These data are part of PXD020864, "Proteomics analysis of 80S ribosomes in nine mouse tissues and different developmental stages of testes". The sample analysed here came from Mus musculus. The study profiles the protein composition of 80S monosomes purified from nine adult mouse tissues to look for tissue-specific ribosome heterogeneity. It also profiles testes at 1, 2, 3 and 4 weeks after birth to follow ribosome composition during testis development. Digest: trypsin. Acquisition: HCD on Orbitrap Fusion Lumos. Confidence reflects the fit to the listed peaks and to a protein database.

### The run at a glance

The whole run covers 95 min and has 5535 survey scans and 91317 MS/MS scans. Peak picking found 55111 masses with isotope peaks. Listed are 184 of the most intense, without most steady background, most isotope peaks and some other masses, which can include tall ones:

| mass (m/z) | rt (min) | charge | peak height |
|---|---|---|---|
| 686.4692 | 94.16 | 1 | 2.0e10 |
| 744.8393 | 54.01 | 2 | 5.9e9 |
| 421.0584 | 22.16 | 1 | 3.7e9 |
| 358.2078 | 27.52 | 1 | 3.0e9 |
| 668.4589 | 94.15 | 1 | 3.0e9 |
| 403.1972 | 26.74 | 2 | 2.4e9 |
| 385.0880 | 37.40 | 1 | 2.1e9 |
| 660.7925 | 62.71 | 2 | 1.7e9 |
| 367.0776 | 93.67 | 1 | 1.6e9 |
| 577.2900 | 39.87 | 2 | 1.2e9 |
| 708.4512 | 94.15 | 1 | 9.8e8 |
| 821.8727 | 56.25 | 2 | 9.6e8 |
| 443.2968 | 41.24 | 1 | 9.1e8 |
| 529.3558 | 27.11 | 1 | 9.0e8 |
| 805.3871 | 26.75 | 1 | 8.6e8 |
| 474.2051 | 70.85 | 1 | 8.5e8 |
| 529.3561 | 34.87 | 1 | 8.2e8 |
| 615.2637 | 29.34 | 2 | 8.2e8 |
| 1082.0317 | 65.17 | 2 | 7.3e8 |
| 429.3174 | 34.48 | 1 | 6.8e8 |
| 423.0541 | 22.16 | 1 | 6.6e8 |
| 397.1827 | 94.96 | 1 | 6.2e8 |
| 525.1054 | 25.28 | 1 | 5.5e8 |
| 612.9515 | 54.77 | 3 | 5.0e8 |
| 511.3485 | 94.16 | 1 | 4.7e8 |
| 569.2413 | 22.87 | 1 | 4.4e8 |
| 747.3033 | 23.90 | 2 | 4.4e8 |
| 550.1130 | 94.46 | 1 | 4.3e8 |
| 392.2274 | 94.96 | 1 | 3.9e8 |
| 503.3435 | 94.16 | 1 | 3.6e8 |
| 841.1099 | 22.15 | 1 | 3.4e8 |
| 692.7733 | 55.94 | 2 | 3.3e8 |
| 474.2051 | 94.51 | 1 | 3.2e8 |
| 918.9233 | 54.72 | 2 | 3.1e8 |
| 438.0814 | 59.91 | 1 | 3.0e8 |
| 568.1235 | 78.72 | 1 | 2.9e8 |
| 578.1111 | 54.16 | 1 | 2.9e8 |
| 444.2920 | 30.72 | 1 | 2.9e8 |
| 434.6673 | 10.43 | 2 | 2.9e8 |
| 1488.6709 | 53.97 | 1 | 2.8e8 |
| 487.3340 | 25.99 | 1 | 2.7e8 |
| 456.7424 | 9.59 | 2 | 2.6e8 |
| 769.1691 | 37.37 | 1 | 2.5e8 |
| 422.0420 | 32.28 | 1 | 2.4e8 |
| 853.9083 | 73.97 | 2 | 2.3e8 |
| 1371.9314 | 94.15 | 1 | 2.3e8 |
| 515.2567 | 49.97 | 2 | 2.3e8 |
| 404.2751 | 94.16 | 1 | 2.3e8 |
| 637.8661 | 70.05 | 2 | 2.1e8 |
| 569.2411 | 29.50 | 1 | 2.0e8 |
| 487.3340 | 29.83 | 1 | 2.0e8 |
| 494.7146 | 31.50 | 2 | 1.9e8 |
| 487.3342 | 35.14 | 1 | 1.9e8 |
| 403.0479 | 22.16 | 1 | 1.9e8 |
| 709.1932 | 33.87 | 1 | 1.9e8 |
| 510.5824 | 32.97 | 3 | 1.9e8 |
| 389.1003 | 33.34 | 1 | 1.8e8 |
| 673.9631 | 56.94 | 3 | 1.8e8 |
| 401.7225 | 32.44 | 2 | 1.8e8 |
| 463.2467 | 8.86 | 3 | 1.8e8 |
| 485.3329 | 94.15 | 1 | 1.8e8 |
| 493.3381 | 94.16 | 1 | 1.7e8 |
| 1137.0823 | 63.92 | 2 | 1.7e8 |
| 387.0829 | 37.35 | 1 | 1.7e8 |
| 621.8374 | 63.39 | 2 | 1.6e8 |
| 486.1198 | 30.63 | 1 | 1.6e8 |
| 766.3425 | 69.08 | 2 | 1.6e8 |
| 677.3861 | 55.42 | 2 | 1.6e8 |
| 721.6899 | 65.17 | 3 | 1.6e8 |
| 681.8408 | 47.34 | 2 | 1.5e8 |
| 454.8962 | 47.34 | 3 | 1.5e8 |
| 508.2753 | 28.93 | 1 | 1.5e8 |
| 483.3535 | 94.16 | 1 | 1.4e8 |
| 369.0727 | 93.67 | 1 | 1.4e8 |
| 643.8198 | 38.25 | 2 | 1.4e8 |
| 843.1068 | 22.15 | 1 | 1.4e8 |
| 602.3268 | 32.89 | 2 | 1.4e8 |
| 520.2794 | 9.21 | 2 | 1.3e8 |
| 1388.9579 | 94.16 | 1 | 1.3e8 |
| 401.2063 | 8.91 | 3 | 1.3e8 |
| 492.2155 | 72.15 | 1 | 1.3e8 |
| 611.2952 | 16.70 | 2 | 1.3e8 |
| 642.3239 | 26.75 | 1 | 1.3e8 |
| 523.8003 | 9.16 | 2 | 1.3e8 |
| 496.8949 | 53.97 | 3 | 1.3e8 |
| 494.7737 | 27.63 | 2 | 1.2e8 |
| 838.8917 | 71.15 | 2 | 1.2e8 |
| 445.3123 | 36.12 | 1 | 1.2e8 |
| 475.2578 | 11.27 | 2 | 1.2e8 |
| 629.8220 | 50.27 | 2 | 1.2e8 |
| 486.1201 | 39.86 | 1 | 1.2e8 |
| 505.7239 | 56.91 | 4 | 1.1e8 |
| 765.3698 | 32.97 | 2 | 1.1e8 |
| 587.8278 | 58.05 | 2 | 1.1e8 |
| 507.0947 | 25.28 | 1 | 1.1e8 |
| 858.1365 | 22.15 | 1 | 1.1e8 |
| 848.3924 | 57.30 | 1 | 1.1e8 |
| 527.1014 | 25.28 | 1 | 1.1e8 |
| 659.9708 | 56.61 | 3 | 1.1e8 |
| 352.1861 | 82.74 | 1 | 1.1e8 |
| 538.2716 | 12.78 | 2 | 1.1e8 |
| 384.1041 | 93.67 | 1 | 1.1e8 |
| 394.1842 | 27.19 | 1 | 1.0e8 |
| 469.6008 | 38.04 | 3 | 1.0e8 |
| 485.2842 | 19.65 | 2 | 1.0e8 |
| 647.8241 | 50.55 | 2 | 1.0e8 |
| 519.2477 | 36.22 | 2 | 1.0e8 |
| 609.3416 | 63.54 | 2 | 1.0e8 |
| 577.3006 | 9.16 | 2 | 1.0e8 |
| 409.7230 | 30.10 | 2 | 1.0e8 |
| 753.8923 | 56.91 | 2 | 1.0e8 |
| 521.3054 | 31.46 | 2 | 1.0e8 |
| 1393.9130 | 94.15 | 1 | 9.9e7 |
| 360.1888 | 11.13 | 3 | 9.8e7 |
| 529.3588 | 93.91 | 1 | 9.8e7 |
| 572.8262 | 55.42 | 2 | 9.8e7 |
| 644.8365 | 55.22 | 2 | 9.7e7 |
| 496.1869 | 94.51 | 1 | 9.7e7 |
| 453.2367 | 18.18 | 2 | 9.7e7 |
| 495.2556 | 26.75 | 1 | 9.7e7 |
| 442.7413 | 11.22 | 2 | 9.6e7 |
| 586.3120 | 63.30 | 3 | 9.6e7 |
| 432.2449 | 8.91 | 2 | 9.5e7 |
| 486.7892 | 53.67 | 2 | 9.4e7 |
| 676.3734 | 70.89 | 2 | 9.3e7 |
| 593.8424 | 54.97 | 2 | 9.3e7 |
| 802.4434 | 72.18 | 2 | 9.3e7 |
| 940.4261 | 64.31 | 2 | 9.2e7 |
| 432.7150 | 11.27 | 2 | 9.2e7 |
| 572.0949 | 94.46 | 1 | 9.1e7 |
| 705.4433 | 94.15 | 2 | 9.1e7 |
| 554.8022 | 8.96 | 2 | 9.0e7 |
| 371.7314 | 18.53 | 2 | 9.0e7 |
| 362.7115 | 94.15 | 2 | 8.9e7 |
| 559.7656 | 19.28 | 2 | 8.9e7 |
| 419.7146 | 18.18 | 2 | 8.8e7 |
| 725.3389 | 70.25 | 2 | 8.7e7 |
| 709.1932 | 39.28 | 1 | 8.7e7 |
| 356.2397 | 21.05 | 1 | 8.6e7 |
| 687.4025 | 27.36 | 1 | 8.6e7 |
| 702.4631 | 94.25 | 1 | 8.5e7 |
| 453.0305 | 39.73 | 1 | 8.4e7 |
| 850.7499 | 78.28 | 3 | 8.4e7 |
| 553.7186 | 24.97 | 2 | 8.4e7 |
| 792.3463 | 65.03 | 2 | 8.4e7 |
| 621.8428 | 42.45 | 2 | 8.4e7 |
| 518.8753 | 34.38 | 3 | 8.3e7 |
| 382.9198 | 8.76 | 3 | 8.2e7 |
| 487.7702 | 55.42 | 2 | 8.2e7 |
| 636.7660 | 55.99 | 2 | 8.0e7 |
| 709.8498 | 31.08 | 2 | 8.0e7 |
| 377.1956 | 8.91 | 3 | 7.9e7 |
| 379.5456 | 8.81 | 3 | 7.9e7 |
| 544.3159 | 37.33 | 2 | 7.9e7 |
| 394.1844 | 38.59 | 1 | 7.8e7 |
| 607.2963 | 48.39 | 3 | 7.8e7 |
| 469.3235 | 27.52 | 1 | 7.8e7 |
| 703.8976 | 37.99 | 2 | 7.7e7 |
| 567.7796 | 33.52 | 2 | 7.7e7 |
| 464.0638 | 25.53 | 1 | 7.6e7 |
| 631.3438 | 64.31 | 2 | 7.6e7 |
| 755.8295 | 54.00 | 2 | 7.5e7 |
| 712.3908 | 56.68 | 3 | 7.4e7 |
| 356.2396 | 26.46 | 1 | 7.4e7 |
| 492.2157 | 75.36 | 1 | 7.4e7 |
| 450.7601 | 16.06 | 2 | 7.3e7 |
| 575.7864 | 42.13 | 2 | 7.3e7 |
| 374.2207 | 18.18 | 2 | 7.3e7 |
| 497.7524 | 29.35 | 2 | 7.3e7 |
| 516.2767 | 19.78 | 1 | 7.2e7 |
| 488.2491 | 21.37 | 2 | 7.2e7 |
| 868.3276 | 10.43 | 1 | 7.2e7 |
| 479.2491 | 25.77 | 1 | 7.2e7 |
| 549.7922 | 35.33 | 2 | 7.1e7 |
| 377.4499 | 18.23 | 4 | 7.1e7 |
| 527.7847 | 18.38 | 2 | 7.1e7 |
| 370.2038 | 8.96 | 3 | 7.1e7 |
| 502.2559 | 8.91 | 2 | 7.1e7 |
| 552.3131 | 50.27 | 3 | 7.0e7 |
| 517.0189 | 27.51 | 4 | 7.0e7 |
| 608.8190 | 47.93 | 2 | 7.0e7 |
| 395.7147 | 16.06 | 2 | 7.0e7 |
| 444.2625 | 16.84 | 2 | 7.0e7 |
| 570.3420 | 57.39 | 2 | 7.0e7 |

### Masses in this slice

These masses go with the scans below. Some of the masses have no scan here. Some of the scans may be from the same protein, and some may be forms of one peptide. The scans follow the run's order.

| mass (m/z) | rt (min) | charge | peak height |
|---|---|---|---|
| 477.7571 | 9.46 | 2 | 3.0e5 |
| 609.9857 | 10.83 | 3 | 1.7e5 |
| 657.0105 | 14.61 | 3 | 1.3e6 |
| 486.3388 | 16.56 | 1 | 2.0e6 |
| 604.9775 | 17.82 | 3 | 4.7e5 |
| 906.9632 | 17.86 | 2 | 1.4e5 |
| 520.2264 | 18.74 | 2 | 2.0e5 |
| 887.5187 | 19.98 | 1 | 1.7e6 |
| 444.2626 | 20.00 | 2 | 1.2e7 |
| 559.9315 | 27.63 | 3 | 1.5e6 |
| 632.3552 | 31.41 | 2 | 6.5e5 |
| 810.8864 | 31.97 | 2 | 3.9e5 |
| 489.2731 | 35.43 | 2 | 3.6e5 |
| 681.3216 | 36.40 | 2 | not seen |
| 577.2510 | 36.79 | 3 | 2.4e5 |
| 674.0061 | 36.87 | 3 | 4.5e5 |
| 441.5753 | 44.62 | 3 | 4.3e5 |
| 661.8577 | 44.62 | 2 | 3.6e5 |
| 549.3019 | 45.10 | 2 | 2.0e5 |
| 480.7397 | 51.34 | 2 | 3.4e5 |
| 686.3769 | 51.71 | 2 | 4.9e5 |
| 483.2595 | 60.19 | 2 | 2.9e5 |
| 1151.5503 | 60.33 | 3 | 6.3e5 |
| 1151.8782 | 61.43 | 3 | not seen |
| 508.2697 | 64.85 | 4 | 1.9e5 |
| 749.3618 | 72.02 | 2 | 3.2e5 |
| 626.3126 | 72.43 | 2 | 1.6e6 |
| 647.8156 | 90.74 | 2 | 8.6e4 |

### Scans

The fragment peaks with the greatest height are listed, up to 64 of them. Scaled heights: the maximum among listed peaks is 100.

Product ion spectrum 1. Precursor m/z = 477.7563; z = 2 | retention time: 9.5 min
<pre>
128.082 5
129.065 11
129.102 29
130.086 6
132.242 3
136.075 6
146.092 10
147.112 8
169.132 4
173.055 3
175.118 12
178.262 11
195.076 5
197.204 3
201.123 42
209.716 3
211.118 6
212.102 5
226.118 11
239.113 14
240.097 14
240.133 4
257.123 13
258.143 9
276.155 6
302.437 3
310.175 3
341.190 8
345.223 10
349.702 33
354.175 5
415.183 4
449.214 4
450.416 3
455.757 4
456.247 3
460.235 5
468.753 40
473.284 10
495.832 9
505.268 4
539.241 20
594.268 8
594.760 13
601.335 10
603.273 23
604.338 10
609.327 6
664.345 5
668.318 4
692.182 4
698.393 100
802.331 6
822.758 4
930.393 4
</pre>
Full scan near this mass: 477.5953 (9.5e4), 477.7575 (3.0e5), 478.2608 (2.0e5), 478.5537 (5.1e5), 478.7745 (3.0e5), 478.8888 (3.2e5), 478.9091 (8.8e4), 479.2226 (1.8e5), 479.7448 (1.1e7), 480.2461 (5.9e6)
Suggested sequence: QQPQQGLR (0.99)
Peak annotations:
175.118,y1+
226.118,int(QP)
239.113,b2-H2O+
240.097,b2-NH3+
257.123,b2+
341.190,y6-NH3++
345.223,y3+
349.702,y6++
354.175,b3+
456.247,y4-NH3+
468.753,precursor-H2O++
473.284,y4+
601.335,y5+
698.393,y6+

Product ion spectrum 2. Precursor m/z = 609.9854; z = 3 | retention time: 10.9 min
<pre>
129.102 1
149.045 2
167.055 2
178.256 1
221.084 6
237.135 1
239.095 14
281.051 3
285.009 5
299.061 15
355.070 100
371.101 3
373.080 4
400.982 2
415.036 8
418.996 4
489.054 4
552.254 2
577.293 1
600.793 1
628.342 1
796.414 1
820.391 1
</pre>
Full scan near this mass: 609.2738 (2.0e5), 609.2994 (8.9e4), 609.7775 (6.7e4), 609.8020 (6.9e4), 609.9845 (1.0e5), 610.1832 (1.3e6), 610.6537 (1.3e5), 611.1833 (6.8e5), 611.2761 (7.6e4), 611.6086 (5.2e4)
Suggested sequence: VHSHQIELTKDHVER (0.60)
Peak annotations:
237.135,b2+
796.414,y13++

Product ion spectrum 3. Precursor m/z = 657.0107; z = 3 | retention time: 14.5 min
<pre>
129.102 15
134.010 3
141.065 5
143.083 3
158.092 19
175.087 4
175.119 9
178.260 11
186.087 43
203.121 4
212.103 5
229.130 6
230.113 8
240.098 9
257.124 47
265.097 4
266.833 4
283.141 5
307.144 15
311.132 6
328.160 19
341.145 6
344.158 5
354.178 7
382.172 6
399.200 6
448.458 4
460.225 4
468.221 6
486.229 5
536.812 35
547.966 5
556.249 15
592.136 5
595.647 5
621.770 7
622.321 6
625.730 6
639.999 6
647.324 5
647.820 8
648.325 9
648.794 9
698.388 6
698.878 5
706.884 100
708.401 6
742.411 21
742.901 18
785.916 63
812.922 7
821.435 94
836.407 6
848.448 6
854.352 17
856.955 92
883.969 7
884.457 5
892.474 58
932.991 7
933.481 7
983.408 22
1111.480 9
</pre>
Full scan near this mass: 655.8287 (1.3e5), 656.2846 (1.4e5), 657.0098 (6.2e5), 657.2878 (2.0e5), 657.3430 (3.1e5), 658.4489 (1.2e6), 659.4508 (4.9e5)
Suggested sequence: NAAAASAPGADKVAPGTSTRR (0.90)
Peak annotations:
143.083,int(AA)
158.092,a2+
175.119,y1+
186.087,b2+
212.103,int(AAS-H2O)
229.130,a3+
230.113,int(AAS)
240.098,b3-NH3+
257.124,b3+
311.132,b4-NH3+
328.160,b4+
341.145,int(PGAD)
382.172,b5-NH3+
399.200,b5+
468.221,b6-H2O+
486.229,b6+
536.812,y10++
706.884,y14++
785.916,y16++
812.922,y17-NH3++
821.435,y17++
848.448,y18-NH3++
856.955,y18++
892.474,y19++

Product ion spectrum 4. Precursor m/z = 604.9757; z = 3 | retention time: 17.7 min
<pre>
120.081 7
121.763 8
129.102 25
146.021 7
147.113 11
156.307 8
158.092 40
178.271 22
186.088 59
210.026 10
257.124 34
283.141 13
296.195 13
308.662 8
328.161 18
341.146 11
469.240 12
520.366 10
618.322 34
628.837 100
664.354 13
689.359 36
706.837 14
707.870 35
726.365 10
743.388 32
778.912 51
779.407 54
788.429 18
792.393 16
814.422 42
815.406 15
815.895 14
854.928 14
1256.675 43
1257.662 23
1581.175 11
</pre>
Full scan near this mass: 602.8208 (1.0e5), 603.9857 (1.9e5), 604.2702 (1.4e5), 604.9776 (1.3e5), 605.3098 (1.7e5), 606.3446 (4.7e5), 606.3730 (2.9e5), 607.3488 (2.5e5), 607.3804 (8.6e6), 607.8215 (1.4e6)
Against scan 3, the neutral mass is about 156.11 Da lighter. Shared peaks include scan 3's b2+, b3+ and b4+. Moved by the same mass, divided by the ion's charge: scan 3's y14++ to 628.837 (y13++ here), y16++ to 707.870 (y15++ here), y17++ to 743.388 (y16++ here), y18++ to 778.912 (y17++ here), y19++ to 814.422 (y18++ here).
Suggested sequence: NAAAASAPGADKVAPGTSTR (0.90)
Peak annotations:
158.092,a2+
186.088,b2+
257.124,b3+
328.161,b4+
341.146,int(PGAD)
469.240,int(PGADK)
618.322,y6+
628.837,y13++
664.354,y14++
689.359,y7+
707.870,y15++
743.388,y16++
778.912,y17++
779.407,y17++ 13C
788.429,y8+
814.422,y18++

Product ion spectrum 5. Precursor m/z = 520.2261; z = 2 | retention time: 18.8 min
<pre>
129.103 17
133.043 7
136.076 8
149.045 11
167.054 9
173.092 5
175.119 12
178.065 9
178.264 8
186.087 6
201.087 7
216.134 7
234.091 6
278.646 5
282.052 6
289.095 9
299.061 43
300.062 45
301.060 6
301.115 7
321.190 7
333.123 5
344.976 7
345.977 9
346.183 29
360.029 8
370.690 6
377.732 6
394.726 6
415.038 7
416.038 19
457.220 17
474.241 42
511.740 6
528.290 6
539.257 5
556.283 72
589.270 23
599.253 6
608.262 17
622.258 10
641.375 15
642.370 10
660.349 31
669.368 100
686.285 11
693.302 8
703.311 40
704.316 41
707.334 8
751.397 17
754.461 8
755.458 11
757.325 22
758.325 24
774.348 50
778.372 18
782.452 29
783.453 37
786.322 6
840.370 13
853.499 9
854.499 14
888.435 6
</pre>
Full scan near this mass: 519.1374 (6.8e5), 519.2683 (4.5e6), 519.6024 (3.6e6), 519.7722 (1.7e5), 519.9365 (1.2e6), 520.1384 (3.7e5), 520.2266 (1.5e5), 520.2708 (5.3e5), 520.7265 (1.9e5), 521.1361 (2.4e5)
Suggested sequence: C[+57.0215]TAVLC[+57.0215]C[+57.0215]R (0.90)
Peak annotations:
133.043,a1+
175.119,y1+
234.091,a2+
333.123,b3+
608.262,y4+
707.334,y5+
778.372,y6+
Looks chimeric with: NGRVEIIANDQGNR/3 at m/z 519.27, with y3+ 346.183, y4+ 474.241, b5+ 556.283, y5+ 589.270, b6+ 669.368, y6+ 703.311, y7+ 774.348, b7+ 782.452

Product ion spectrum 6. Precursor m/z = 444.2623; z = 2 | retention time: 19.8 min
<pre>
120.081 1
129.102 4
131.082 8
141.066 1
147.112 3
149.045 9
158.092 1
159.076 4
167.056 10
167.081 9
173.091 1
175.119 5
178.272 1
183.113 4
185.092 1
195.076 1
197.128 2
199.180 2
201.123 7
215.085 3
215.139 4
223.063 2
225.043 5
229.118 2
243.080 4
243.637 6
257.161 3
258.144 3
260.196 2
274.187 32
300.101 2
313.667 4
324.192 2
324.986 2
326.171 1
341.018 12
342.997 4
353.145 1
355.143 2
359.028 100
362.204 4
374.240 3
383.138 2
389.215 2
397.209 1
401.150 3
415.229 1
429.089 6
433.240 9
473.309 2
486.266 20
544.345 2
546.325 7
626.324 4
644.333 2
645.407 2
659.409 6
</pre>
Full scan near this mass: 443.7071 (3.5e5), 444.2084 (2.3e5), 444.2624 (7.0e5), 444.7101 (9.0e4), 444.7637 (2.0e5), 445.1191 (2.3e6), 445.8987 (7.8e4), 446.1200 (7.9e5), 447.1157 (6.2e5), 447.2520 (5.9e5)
Suggested sequence: EVLLASQK (0.90)
Peak annotations:
129.102,y1-H2O+
147.112,y1+
201.123,a2+
229.118,b2+
257.161,y2-H2O+
258.144,y2-NH3+
324.192,b3-H2O+
362.204,y3+
415.229,y4-H2O+
433.240,y4+
546.325,y5+
659.409,y6+

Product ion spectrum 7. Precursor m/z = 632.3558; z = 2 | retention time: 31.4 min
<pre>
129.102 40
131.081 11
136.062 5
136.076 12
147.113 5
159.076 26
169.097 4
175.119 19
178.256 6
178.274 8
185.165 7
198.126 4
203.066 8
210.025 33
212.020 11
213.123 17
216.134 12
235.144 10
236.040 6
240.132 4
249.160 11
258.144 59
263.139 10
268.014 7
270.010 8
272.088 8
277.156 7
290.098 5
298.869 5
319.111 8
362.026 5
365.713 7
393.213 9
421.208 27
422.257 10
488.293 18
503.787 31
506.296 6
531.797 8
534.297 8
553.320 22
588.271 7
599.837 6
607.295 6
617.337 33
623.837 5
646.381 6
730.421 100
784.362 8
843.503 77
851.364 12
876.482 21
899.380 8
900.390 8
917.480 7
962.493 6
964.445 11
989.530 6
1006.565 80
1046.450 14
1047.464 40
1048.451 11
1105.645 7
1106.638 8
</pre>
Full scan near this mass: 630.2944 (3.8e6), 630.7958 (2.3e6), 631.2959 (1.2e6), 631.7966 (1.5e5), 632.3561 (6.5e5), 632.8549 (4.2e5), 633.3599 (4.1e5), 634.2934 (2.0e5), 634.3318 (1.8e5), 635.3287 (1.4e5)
Suggested sequence: SAVYIIENAKR (0.99)
Peak annotations:
131.081,a2+
136.076,Imm-Y
159.076,b2+
175.119,y1+
235.144,int(VY-CO)
240.132,b3-H2O+
249.160,int(YI-CO)
258.144,b3+
263.139,int(VY)
277.156,int(YI)
365.713,y6++
393.213,a4+
421.208,b4+
422.257,y7++
488.293,y4+
503.787,y8++
506.296,a5+
534.297,b5+
553.320,y9++
617.337,y5+
623.837,precursor-NH3++
730.421,y6+
843.503,y7+
1006.565,y8+
1105.645,y9+
1106.638,y9+ 13C

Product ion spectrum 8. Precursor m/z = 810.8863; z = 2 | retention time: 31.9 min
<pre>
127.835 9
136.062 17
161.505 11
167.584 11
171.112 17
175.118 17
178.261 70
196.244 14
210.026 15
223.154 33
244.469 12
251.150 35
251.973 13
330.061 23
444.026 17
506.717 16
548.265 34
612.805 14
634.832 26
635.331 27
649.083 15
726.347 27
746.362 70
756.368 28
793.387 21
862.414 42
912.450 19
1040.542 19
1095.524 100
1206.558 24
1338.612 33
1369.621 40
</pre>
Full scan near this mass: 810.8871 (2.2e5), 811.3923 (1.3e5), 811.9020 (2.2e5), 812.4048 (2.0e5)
Suggested sequence: HLYEGSASESAEALR picked at isotope +1 (0.90)
Peak annotations:
175.118,y1+
223.154,a2+
251.150,b2+
1206.558,y12+
1369.621,y13+

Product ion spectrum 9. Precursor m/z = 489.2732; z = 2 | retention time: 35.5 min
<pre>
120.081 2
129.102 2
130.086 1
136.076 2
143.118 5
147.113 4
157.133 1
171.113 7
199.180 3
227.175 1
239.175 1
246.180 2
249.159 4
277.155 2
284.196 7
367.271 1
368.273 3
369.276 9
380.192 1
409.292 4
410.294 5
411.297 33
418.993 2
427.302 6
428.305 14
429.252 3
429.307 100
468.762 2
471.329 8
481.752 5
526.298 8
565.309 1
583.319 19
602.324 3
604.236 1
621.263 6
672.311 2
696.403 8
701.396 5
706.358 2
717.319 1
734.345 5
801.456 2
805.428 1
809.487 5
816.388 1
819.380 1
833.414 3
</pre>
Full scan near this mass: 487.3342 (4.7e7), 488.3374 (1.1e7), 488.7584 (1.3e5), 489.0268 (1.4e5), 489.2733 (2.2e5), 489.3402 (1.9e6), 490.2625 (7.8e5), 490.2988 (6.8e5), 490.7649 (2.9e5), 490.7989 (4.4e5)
Suggested sequence: LYVIQEGR (0.90)
Peak annotations:
136.076,Imm-Y
249.159,a2+
277.155,b2+
602.324,y5+
701.396,y6+

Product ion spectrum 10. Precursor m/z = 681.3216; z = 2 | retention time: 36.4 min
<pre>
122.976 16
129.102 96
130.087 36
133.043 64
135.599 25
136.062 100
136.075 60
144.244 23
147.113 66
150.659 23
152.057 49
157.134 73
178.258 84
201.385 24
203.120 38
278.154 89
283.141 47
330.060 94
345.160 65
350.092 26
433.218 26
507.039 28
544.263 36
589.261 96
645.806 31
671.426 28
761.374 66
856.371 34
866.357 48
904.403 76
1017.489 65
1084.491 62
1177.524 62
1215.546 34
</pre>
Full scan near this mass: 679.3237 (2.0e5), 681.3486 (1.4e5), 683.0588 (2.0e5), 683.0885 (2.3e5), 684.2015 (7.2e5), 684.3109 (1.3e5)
Suggested sequence: ALC[+57.0215]LC[+57.0215]HTVEMK (0.99)
Peak annotations:
129.102,y1-H2O+
130.087,y1-NH3+
133.043,Imm-C(cam)
147.113,y1+
157.134,a2+
278.154,y2+
345.160,b3+
589.261,y9++
645.806,y10++
856.371,b7+
904.403,y7+
1017.489,y8+
1084.491,b9+
1177.524,y9+
1215.546,b10+

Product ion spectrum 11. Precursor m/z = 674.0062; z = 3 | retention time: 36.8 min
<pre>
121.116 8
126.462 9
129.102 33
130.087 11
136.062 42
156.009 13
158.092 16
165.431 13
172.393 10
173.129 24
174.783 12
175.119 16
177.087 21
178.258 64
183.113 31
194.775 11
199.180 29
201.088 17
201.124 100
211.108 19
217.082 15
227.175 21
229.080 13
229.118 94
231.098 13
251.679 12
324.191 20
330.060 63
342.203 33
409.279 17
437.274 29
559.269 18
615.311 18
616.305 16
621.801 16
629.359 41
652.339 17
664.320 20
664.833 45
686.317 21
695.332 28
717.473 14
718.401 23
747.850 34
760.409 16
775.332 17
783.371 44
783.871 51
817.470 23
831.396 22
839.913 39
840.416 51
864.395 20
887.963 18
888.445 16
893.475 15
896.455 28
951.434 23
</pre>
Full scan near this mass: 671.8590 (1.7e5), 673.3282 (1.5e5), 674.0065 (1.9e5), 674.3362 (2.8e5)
Suggested sequence: EVLLASQKAESEAKETEAS (0.90)
Peak annotations:
177.087,y2+
201.124,a2+
211.108,b2-H2O+
229.118,b2+
324.191,b3-H2O+
342.203,b3+
437.274,b4-H2O+
664.320,y6+
695.332,y13-H2O++
747.850,y14++
783.371,y15++
783.871,y15++ 13C
831.396,y16-NH3++
839.913,y16++
840.416,y16++ 13C
864.395,y8+
896.455,y17++
951.434,y9+

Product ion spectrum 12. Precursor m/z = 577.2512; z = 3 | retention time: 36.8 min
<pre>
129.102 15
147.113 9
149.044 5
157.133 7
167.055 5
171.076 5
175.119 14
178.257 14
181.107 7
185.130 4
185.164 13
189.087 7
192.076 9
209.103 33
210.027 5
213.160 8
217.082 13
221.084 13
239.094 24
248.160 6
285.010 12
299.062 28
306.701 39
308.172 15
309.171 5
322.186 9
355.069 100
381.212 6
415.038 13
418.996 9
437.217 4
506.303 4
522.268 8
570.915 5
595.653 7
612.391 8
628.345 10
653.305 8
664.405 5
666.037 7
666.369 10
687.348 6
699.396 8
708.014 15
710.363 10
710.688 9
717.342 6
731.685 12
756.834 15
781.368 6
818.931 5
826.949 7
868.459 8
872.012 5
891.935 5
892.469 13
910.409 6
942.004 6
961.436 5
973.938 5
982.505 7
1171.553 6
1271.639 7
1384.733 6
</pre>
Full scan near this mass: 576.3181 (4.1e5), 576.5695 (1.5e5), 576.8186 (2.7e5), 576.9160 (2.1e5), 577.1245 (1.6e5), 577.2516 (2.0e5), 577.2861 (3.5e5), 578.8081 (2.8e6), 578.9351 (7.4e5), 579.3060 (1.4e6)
Suggested sequence: TDSEEKEEQMAEFR picked at isotope +1 (0.90)
Peak annotations:
175.119,y1+
189.087,a2+
217.082,b2+
322.186,y2+
522.268,y4+
570.915,precursor-H2O+++
653.305,y5+
756.834,y12++
781.368,y6+
910.409,y7+

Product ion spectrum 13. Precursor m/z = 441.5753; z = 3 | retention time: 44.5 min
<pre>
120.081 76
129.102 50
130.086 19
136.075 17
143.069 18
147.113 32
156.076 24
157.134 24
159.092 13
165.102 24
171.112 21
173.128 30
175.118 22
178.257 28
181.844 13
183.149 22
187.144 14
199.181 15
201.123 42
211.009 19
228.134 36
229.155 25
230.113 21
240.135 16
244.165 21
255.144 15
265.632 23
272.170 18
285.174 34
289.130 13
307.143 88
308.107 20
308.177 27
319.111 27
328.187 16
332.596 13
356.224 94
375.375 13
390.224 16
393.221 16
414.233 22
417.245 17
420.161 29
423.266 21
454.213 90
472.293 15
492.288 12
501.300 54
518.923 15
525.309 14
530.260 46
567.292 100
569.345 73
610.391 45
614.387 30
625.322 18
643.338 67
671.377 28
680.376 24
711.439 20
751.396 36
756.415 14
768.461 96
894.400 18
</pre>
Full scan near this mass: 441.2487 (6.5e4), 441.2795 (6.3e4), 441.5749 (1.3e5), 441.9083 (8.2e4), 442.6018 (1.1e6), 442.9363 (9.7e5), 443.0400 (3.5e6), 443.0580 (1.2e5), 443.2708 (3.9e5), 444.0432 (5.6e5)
Suggested sequence: TQKGDILLFC[+57.0215]K (0.99)
Peak annotations:
120.081,Imm-F
129.102,y1-H2O+
130.086,y1-NH3+
147.113,y1+
230.113,b2+
265.632,b5++
289.130,y2-H2O+
307.143,y2+
414.233,int(KGDI)
454.213,y3+
530.260,b5+
567.292,y4+
625.322,b6-H2O+
643.338,b6+
680.376,y5+
756.415,b7+

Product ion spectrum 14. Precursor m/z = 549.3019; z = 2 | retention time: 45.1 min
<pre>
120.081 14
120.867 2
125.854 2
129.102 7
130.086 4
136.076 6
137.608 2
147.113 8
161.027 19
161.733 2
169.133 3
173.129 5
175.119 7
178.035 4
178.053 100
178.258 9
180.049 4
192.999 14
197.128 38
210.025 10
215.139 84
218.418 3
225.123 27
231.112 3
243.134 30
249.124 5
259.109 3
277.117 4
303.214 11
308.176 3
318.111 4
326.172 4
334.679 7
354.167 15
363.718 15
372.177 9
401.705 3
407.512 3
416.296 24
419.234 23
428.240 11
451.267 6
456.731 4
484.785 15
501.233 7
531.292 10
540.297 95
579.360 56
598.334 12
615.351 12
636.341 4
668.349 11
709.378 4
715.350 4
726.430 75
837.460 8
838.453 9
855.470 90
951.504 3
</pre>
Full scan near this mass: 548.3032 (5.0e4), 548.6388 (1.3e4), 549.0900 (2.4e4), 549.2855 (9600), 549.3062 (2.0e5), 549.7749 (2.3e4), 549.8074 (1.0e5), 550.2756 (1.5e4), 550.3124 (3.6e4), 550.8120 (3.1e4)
Suggested sequence: ELEFYLRK (0.99)
Peak annotations:
120.081,Imm-F
129.102,y1-H2O+
130.086,y1-NH3+
136.076,Imm-Y
147.113,y1+
215.139,a2+
225.123,b2-H2O+
243.134,b2+
249.124,int(EF-CO)
259.109,int(EF-H2O)
277.117,int(EF)
303.214,y2+
354.167,b3-H2O+
363.718,y5++
372.177,b3+
416.296,y3+
419.234,y6-H2O++
428.240,y6++
484.785,y7++
501.233,b4-H2O+
540.297,precursor-H2O++
579.360,y4+
726.430,y5+
837.460,y6-H2O+
838.453,y6-NH3+
855.470,y6+

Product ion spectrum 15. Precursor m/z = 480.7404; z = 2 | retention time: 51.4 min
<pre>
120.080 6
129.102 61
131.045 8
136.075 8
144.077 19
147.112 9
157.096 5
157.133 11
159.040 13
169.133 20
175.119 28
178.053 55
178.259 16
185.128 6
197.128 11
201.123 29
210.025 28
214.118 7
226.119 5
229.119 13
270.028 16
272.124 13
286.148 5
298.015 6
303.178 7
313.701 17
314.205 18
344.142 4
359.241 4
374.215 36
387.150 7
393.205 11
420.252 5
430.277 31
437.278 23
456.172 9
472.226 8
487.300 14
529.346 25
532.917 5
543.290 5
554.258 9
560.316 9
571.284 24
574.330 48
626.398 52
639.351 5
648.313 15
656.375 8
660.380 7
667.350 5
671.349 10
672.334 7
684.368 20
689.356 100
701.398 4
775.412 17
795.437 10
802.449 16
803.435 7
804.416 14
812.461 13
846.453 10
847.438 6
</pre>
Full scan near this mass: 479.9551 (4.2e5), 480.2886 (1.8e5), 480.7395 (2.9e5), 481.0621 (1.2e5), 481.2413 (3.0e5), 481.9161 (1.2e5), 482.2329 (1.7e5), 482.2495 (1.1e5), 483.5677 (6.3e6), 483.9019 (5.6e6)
Suggested sequence: [+43.0058]-DIDSLAQR (0.85)
Peak annotations:
131.045,a1+
159.040,b1+
175.119,y1+
272.124,b2+
286.148,y2-NH3+
303.178,y2+
374.215,y3+
387.150,b3+
456.172,b4-H2O+
472.226,precursor-NH3++
487.300,y4+
574.330,y5+
671.349,y6-H2O+
672.334,y6-NH3+
689.356,y6+
802.449,y7+

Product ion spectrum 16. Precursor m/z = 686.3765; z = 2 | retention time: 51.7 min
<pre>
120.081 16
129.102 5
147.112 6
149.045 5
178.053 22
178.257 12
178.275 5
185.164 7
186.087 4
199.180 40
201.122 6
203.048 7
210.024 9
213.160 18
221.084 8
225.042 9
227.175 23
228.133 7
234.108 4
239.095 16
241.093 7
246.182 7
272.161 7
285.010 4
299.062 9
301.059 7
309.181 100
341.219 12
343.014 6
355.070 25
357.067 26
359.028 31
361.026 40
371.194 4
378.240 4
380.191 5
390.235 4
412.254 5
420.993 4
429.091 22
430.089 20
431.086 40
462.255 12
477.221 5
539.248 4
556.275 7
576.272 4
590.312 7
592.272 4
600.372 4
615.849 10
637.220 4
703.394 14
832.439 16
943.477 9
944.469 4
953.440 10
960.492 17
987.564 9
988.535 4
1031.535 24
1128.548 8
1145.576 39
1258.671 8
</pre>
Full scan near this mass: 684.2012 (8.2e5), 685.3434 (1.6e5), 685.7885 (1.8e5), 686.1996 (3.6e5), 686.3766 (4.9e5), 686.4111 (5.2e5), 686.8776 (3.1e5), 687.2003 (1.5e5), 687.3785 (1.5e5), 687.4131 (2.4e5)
Suggested sequence: ILNAQELQSEVK (0.99)
Peak annotations:
129.102,y1-H2O+
147.112,y1+
199.180,a2+
227.175,b2+
246.182,y2+
341.219,b3+
371.194,int(QEL)
412.254,b4+
462.255,y4+
590.312,y5+
703.394,y6+
832.439,y7+
943.477,y8-NH3+
960.492,y8+
1031.535,y9+
1128.548,y10-NH3+
1145.576,y10+
1258.671,y11+

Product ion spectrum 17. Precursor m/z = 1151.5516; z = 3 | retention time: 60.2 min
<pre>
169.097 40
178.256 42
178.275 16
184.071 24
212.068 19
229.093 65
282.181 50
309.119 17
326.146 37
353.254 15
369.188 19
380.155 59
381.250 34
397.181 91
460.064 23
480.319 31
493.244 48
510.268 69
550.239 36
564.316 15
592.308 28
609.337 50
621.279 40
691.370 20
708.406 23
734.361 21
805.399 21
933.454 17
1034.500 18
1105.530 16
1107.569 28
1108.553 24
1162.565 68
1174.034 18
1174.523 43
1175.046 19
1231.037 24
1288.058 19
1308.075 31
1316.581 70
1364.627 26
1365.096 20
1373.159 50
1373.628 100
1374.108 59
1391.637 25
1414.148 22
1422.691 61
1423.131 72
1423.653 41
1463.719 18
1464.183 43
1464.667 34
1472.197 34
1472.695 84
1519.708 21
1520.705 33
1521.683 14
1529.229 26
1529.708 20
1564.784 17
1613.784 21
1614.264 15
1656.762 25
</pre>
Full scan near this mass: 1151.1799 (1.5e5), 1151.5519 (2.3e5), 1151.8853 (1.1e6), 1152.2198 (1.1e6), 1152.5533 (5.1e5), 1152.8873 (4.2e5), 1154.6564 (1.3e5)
Suggested sequence: NNPAIVVIGNNGQINYDHQNDGATQALASC[+57.0215]QR (0.99)
Peak annotations:
169.097,int(PA)
212.068,b2-NH3+
229.093,b2+
282.181,int(PAI)
309.119,b3-NH3+
326.146,b3+
369.188,a4+
380.155,b4-NH3+
381.250,int(PAIV)
397.181,b4+
480.319,int(PAIVV)
493.244,b5-NH3+
510.268,b5+
550.239,y4+
592.308,b6-NH3+
609.337,b6+
621.279,y5+
691.370,b7-NH3+
708.406,b7+
734.361,y6+
805.399,y7+
933.454,y8+
1034.500,y9+
1105.530,y10+
1162.565,y11+
1174.034,y21++
1231.037,y22++
1288.058,y23++
1308.075,y24-NH3++
1316.581,y24++
1364.627,y25-NH3++
1373.628,y13-H2O+
1391.637,y13+
1414.148,y26-NH3++
1472.197,y27++
1472.695,y27++ 13C
1519.708,y14+
1520.705,y14+ 13C
1656.762,y15+

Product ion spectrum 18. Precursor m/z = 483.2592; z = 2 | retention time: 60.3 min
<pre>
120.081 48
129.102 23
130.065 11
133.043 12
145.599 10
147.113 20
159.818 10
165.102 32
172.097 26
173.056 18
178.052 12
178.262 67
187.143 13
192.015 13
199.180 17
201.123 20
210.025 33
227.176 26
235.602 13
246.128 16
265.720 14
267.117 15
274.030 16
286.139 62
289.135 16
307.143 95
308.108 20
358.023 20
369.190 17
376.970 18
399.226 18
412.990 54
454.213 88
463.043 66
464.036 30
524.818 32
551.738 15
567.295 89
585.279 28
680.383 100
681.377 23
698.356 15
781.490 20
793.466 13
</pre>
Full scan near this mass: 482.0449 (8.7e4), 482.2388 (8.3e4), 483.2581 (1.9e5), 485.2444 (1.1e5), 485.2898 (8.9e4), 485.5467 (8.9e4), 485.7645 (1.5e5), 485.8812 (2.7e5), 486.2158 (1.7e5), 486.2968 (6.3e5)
Relative to scan 13, the neutral mass is about 357.20 Da lighter. Recurring here: that scan's y1+, y2+, y3+, y4+ and y5+. Moved by the same mass: that scan's b5+ to 173.056 (b2+ here), b6+ to 286.139 (b3+ here).
Suggested sequence: GDILLFC[+57.0215]K (0.99)
Peak annotations:
120.081,Imm-F
129.102,y1-H2O+
133.043,Imm-C(cam)
147.113,y1+
173.056,b2+
199.180,int(IL-CO)
227.176,int(IL)
286.139,b3+
289.135,y2-H2O+
307.143,y2+
308.108,int(FC[+57.0215])
399.226,b4+
454.213,y3+
567.295,y4+
680.383,y5+
793.466,y6+

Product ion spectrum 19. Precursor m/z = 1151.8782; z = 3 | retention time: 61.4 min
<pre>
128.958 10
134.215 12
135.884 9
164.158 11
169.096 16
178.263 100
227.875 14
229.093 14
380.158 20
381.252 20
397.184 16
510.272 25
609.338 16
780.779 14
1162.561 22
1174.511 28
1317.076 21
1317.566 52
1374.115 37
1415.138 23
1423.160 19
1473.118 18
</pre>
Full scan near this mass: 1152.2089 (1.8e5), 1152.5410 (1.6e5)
Suggested sequence: NNPAIVVIGNN[+0.9840]GQINYDHQNDGATQALASC[+57.0215]QR (0.25); else NNPAIVVIGNNGQIN[+0.9840]YDHQNDGATQALASC[+57.0215]QR (0.10); else NNPAIVVIGNNGQINYDHQN[+0.9840]DGATQALASC[+57.0215]QR (0.10); else NNPAIVVIGN[+0.9840]NGQINYDHQNDGATQALASC[+57.0215]QR (0.05)
The peaks do not settle the modification site.
Peak annotations (best match):
229.093,b2+
380.158,b4-NH3+
381.252,int(PAIV)
397.184,b4+
510.272,b5+
609.338,b6+
1162.561,y11+
1317.076,y24++
1423.160,y26++

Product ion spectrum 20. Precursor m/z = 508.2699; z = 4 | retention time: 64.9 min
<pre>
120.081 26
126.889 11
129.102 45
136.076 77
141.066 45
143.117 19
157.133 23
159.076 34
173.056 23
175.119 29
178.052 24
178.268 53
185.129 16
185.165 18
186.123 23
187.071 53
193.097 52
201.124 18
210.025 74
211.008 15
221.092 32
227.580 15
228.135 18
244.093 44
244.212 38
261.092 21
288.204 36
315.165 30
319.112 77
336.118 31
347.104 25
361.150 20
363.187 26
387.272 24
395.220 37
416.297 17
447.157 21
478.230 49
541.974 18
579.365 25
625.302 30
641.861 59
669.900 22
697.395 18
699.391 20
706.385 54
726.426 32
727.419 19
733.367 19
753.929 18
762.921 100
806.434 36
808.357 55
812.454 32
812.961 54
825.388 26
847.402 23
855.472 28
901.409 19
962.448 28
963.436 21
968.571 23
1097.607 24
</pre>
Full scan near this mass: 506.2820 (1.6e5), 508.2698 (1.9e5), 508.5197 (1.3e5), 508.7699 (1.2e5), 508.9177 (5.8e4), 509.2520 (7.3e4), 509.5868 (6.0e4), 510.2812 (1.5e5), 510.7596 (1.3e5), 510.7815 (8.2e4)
Against scan 14, this peptide measures about 932.46 Da heavier. Recurring here: scan 14's y3+, y4+, y5+ and y6+.
Suggested sequence: ADGYVLEGKELEFYLRK (0.99)
Peak annotations:
120.081,Imm-F
129.102,y1-H2O+
136.076,Imm-Y
159.076,a2+
187.071,b2+
244.093,b3+
315.165,int(EGK)
336.118,int(DGY)
416.297,y3+
541.974,y13+++
579.365,y4+
641.861,y10++
706.385,y11++
726.426,y5+
753.929,y12-H2O++
762.921,y12++
812.454,y13++
812.961,y13++ 13C
855.472,y6+
968.571,y7+
1097.607,y8+

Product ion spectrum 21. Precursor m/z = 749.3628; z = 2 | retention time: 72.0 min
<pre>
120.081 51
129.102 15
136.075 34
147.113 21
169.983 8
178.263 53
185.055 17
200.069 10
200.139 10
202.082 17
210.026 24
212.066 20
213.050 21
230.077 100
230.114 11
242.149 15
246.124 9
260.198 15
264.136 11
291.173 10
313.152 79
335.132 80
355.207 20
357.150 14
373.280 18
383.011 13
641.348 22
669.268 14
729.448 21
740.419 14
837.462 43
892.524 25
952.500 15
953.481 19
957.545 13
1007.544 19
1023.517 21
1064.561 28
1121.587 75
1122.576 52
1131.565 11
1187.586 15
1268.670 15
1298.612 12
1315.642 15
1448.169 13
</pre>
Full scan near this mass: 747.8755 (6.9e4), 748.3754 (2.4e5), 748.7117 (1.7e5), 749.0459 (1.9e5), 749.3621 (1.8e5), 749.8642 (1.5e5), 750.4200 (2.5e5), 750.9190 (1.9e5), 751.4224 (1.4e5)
Suggested sequence: DNFGGDYNELLLK (0.99)
Peak annotations:
120.081,Imm-F
129.102,y1-H2O+
136.075,Imm-Y
147.113,y1+
202.082,a2+
212.066,b2-H2O+
213.050,b2-NH3+
230.077,b2+
260.198,y2+
373.280,y3+
729.448,y6+
892.524,y7+
1007.544,y8+
1064.561,y9+
1121.587,y10+
1268.670,y11+

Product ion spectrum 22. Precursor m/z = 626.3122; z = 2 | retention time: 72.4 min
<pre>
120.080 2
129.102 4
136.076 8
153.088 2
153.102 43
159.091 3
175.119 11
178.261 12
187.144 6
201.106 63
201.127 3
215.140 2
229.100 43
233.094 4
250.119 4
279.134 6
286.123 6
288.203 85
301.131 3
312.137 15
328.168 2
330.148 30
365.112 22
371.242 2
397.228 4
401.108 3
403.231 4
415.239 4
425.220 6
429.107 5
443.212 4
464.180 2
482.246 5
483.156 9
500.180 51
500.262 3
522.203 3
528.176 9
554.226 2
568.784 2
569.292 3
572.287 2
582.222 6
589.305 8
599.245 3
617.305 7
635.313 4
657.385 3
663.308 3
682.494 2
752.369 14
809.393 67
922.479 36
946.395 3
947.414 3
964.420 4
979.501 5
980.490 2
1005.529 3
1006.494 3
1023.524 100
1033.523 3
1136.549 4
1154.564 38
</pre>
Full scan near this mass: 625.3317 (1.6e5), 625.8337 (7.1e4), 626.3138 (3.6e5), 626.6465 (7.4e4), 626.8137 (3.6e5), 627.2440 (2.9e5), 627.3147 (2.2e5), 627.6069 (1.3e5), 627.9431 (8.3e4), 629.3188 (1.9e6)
Suggested sequence: PMTLGYWDIR (0.99)
Peak annotations:
136.076,Imm-Y
159.091,Imm-W
175.119,y1+
187.144,int(TL-CO)
201.106,a2+
215.140,int(TL)
229.100,b2+
233.094,int(MT)
288.203,y2+
312.137,b3-H2O+
330.148,b3+
403.231,y3+
425.220,b4-H2O+
482.246,b5-H2O+
568.784,y9-H2O++
572.287,y4-NH3+
589.305,y4+
617.305,precursor-H2O++
663.308,b6+
752.369,y5+
809.393,y6+
922.479,y7+
964.420,b8+
1005.529,y8-H2O+
1006.494,y8-NH3+
1023.524,y8+
1136.549,y9-H2O+
1154.564,y9+

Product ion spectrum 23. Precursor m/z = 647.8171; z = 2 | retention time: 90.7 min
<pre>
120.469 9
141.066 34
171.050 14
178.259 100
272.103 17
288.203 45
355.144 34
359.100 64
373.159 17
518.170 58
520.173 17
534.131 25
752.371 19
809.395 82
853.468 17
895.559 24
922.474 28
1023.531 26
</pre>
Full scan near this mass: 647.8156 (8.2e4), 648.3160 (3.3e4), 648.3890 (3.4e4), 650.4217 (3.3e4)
Against scan 22, this peptide measures about 43.01 Da heavier. Shared peaks include scan 22's y2+, y5+, y6+, y7+ and y8+. Moved by the same mass: that scan's b2+ to 272.103, b3+ to 373.159.
Suggested sequence: [+43.0058]-PMTLGYWDIR (0.85)
Peak annotations:
141.066,b1+
272.103,b2+
288.203,y2+
355.144,b3-H2O+
373.159,b3+
752.371,y5+
809.395,y6+
922.474,y7+
1023.531,y8+

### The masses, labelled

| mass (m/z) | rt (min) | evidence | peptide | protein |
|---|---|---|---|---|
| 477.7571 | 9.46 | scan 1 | QQPQQGLR | Atl2 |
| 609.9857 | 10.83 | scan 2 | VHSHQIELTKDHVER (uncertain) | Atp11c, if the peptide is right |
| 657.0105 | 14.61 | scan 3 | NAAAASAPGADKVAPGTSTRR | Mrpl53 |
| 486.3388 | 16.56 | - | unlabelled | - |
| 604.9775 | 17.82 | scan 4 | NAAAASAPGADKVAPGTSTR | Mrpl53 |
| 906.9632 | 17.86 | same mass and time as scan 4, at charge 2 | NAAAASAPGADKVAPGTSTR | Mrpl53 |
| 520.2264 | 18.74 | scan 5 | C[+57.0215]TAVLC[+57.0215]C[+57.0215]R | Atp11c |
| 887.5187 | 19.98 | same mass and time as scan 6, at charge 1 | EVLLASQK | Mrps16 |
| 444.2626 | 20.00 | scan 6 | EVLLASQK | Mrps16 |
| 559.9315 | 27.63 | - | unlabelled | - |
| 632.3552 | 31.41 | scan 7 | SAVYIIENAKR | Atp11c |
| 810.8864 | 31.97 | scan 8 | HLYEGSASESAEALR picked at isotope +1 | Apol9b |
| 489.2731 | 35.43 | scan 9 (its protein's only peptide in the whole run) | LYVIQEGR | Dio1 (rests on one peptide) |
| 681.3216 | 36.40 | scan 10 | ALC[+57.0215]LC[+57.0215]HTVEMK | Atp11c |
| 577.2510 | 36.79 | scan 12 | TDSEEKEEQMAEFR picked at isotope +1 | Tdo2 |
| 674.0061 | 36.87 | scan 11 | EVLLASQKAESEAKETEAS | Mrps16 |
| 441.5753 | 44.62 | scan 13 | TQKGDILLFC[+57.0215]K | Atp11c |
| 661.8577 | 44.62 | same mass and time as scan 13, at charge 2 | TQKGDILLFC[+57.0215]K | Atp11c |
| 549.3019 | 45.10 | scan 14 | ELEFYLRK | Rps8 |
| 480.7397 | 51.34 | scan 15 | [+43.0058]-DIDSLAQR | Lman1 |
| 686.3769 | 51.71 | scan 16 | ILNAQELQSEVK | Tdo2 |
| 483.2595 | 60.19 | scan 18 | GDILLFC[+57.0215]K | Atp11c |
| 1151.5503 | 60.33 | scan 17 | NNPAIVVIGNNGQINYDHQNDGATQALASC[+57.0215]QR | Lman1 |
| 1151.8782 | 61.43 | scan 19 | NNPAIVVIGNN[+0.9840]GQINYDHQNDGATQALASC[+57.0215]QR (only a guess) | Lman1, if the peptide is right |
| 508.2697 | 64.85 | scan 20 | ADGYVLEGKELEFYLRK | Rps8 |
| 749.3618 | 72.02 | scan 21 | DNFGGDYNELLLK | Tdo2 |
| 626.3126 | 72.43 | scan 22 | PMTLGYWDIR | Gstm2 (or a close relative) |
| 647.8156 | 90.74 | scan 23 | [+43.0058]-PMTLGYWDIR | Gstm2 (or a close relative) |

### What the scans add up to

- Scans 3 and 4: 2 peptides of Large ribosomal subunit protein mL53 (Mrpl53, Q9D1H8). These scans cover residues 98-118 of its 118 residues.
- Scans 5, 7, 10, 13 and 18: 5 peptides of Phospholipid-transporting ATPase 11C (Atp11c, Q9QZW0). These scans cover residues 123-133, 465-475, 553-563 and 782-789 of its 1129 residues. Scan 2 may belong here too.
- Scans 6 and 11: 2 peptides of Small ribosomal subunit protein bS16m (Mrps16, Q9CPX7). These scans cover residues 117-135 of its 135 residues.
- Scans 12, 16 and 21: 3 peptides of Tryptophan 2,3-dioxygenase (Tdo2, P48776). These scans cover residues 51-62, 182-194 and 245-258 of its 406 residues.
- Scans 14 and 20: 2 peptides of Small ribosomal subunit protein eS8 (Rps8, P62242). These scans cover residues 185-201 of its 208 residues.
- Scans 15 and 17: 2 peptides of Protein ERGIC-53 (Lman1, Q9D0F3). These scans cover residues 169-200 and 456-463 of its 517 residues. Scan 19 may belong here too.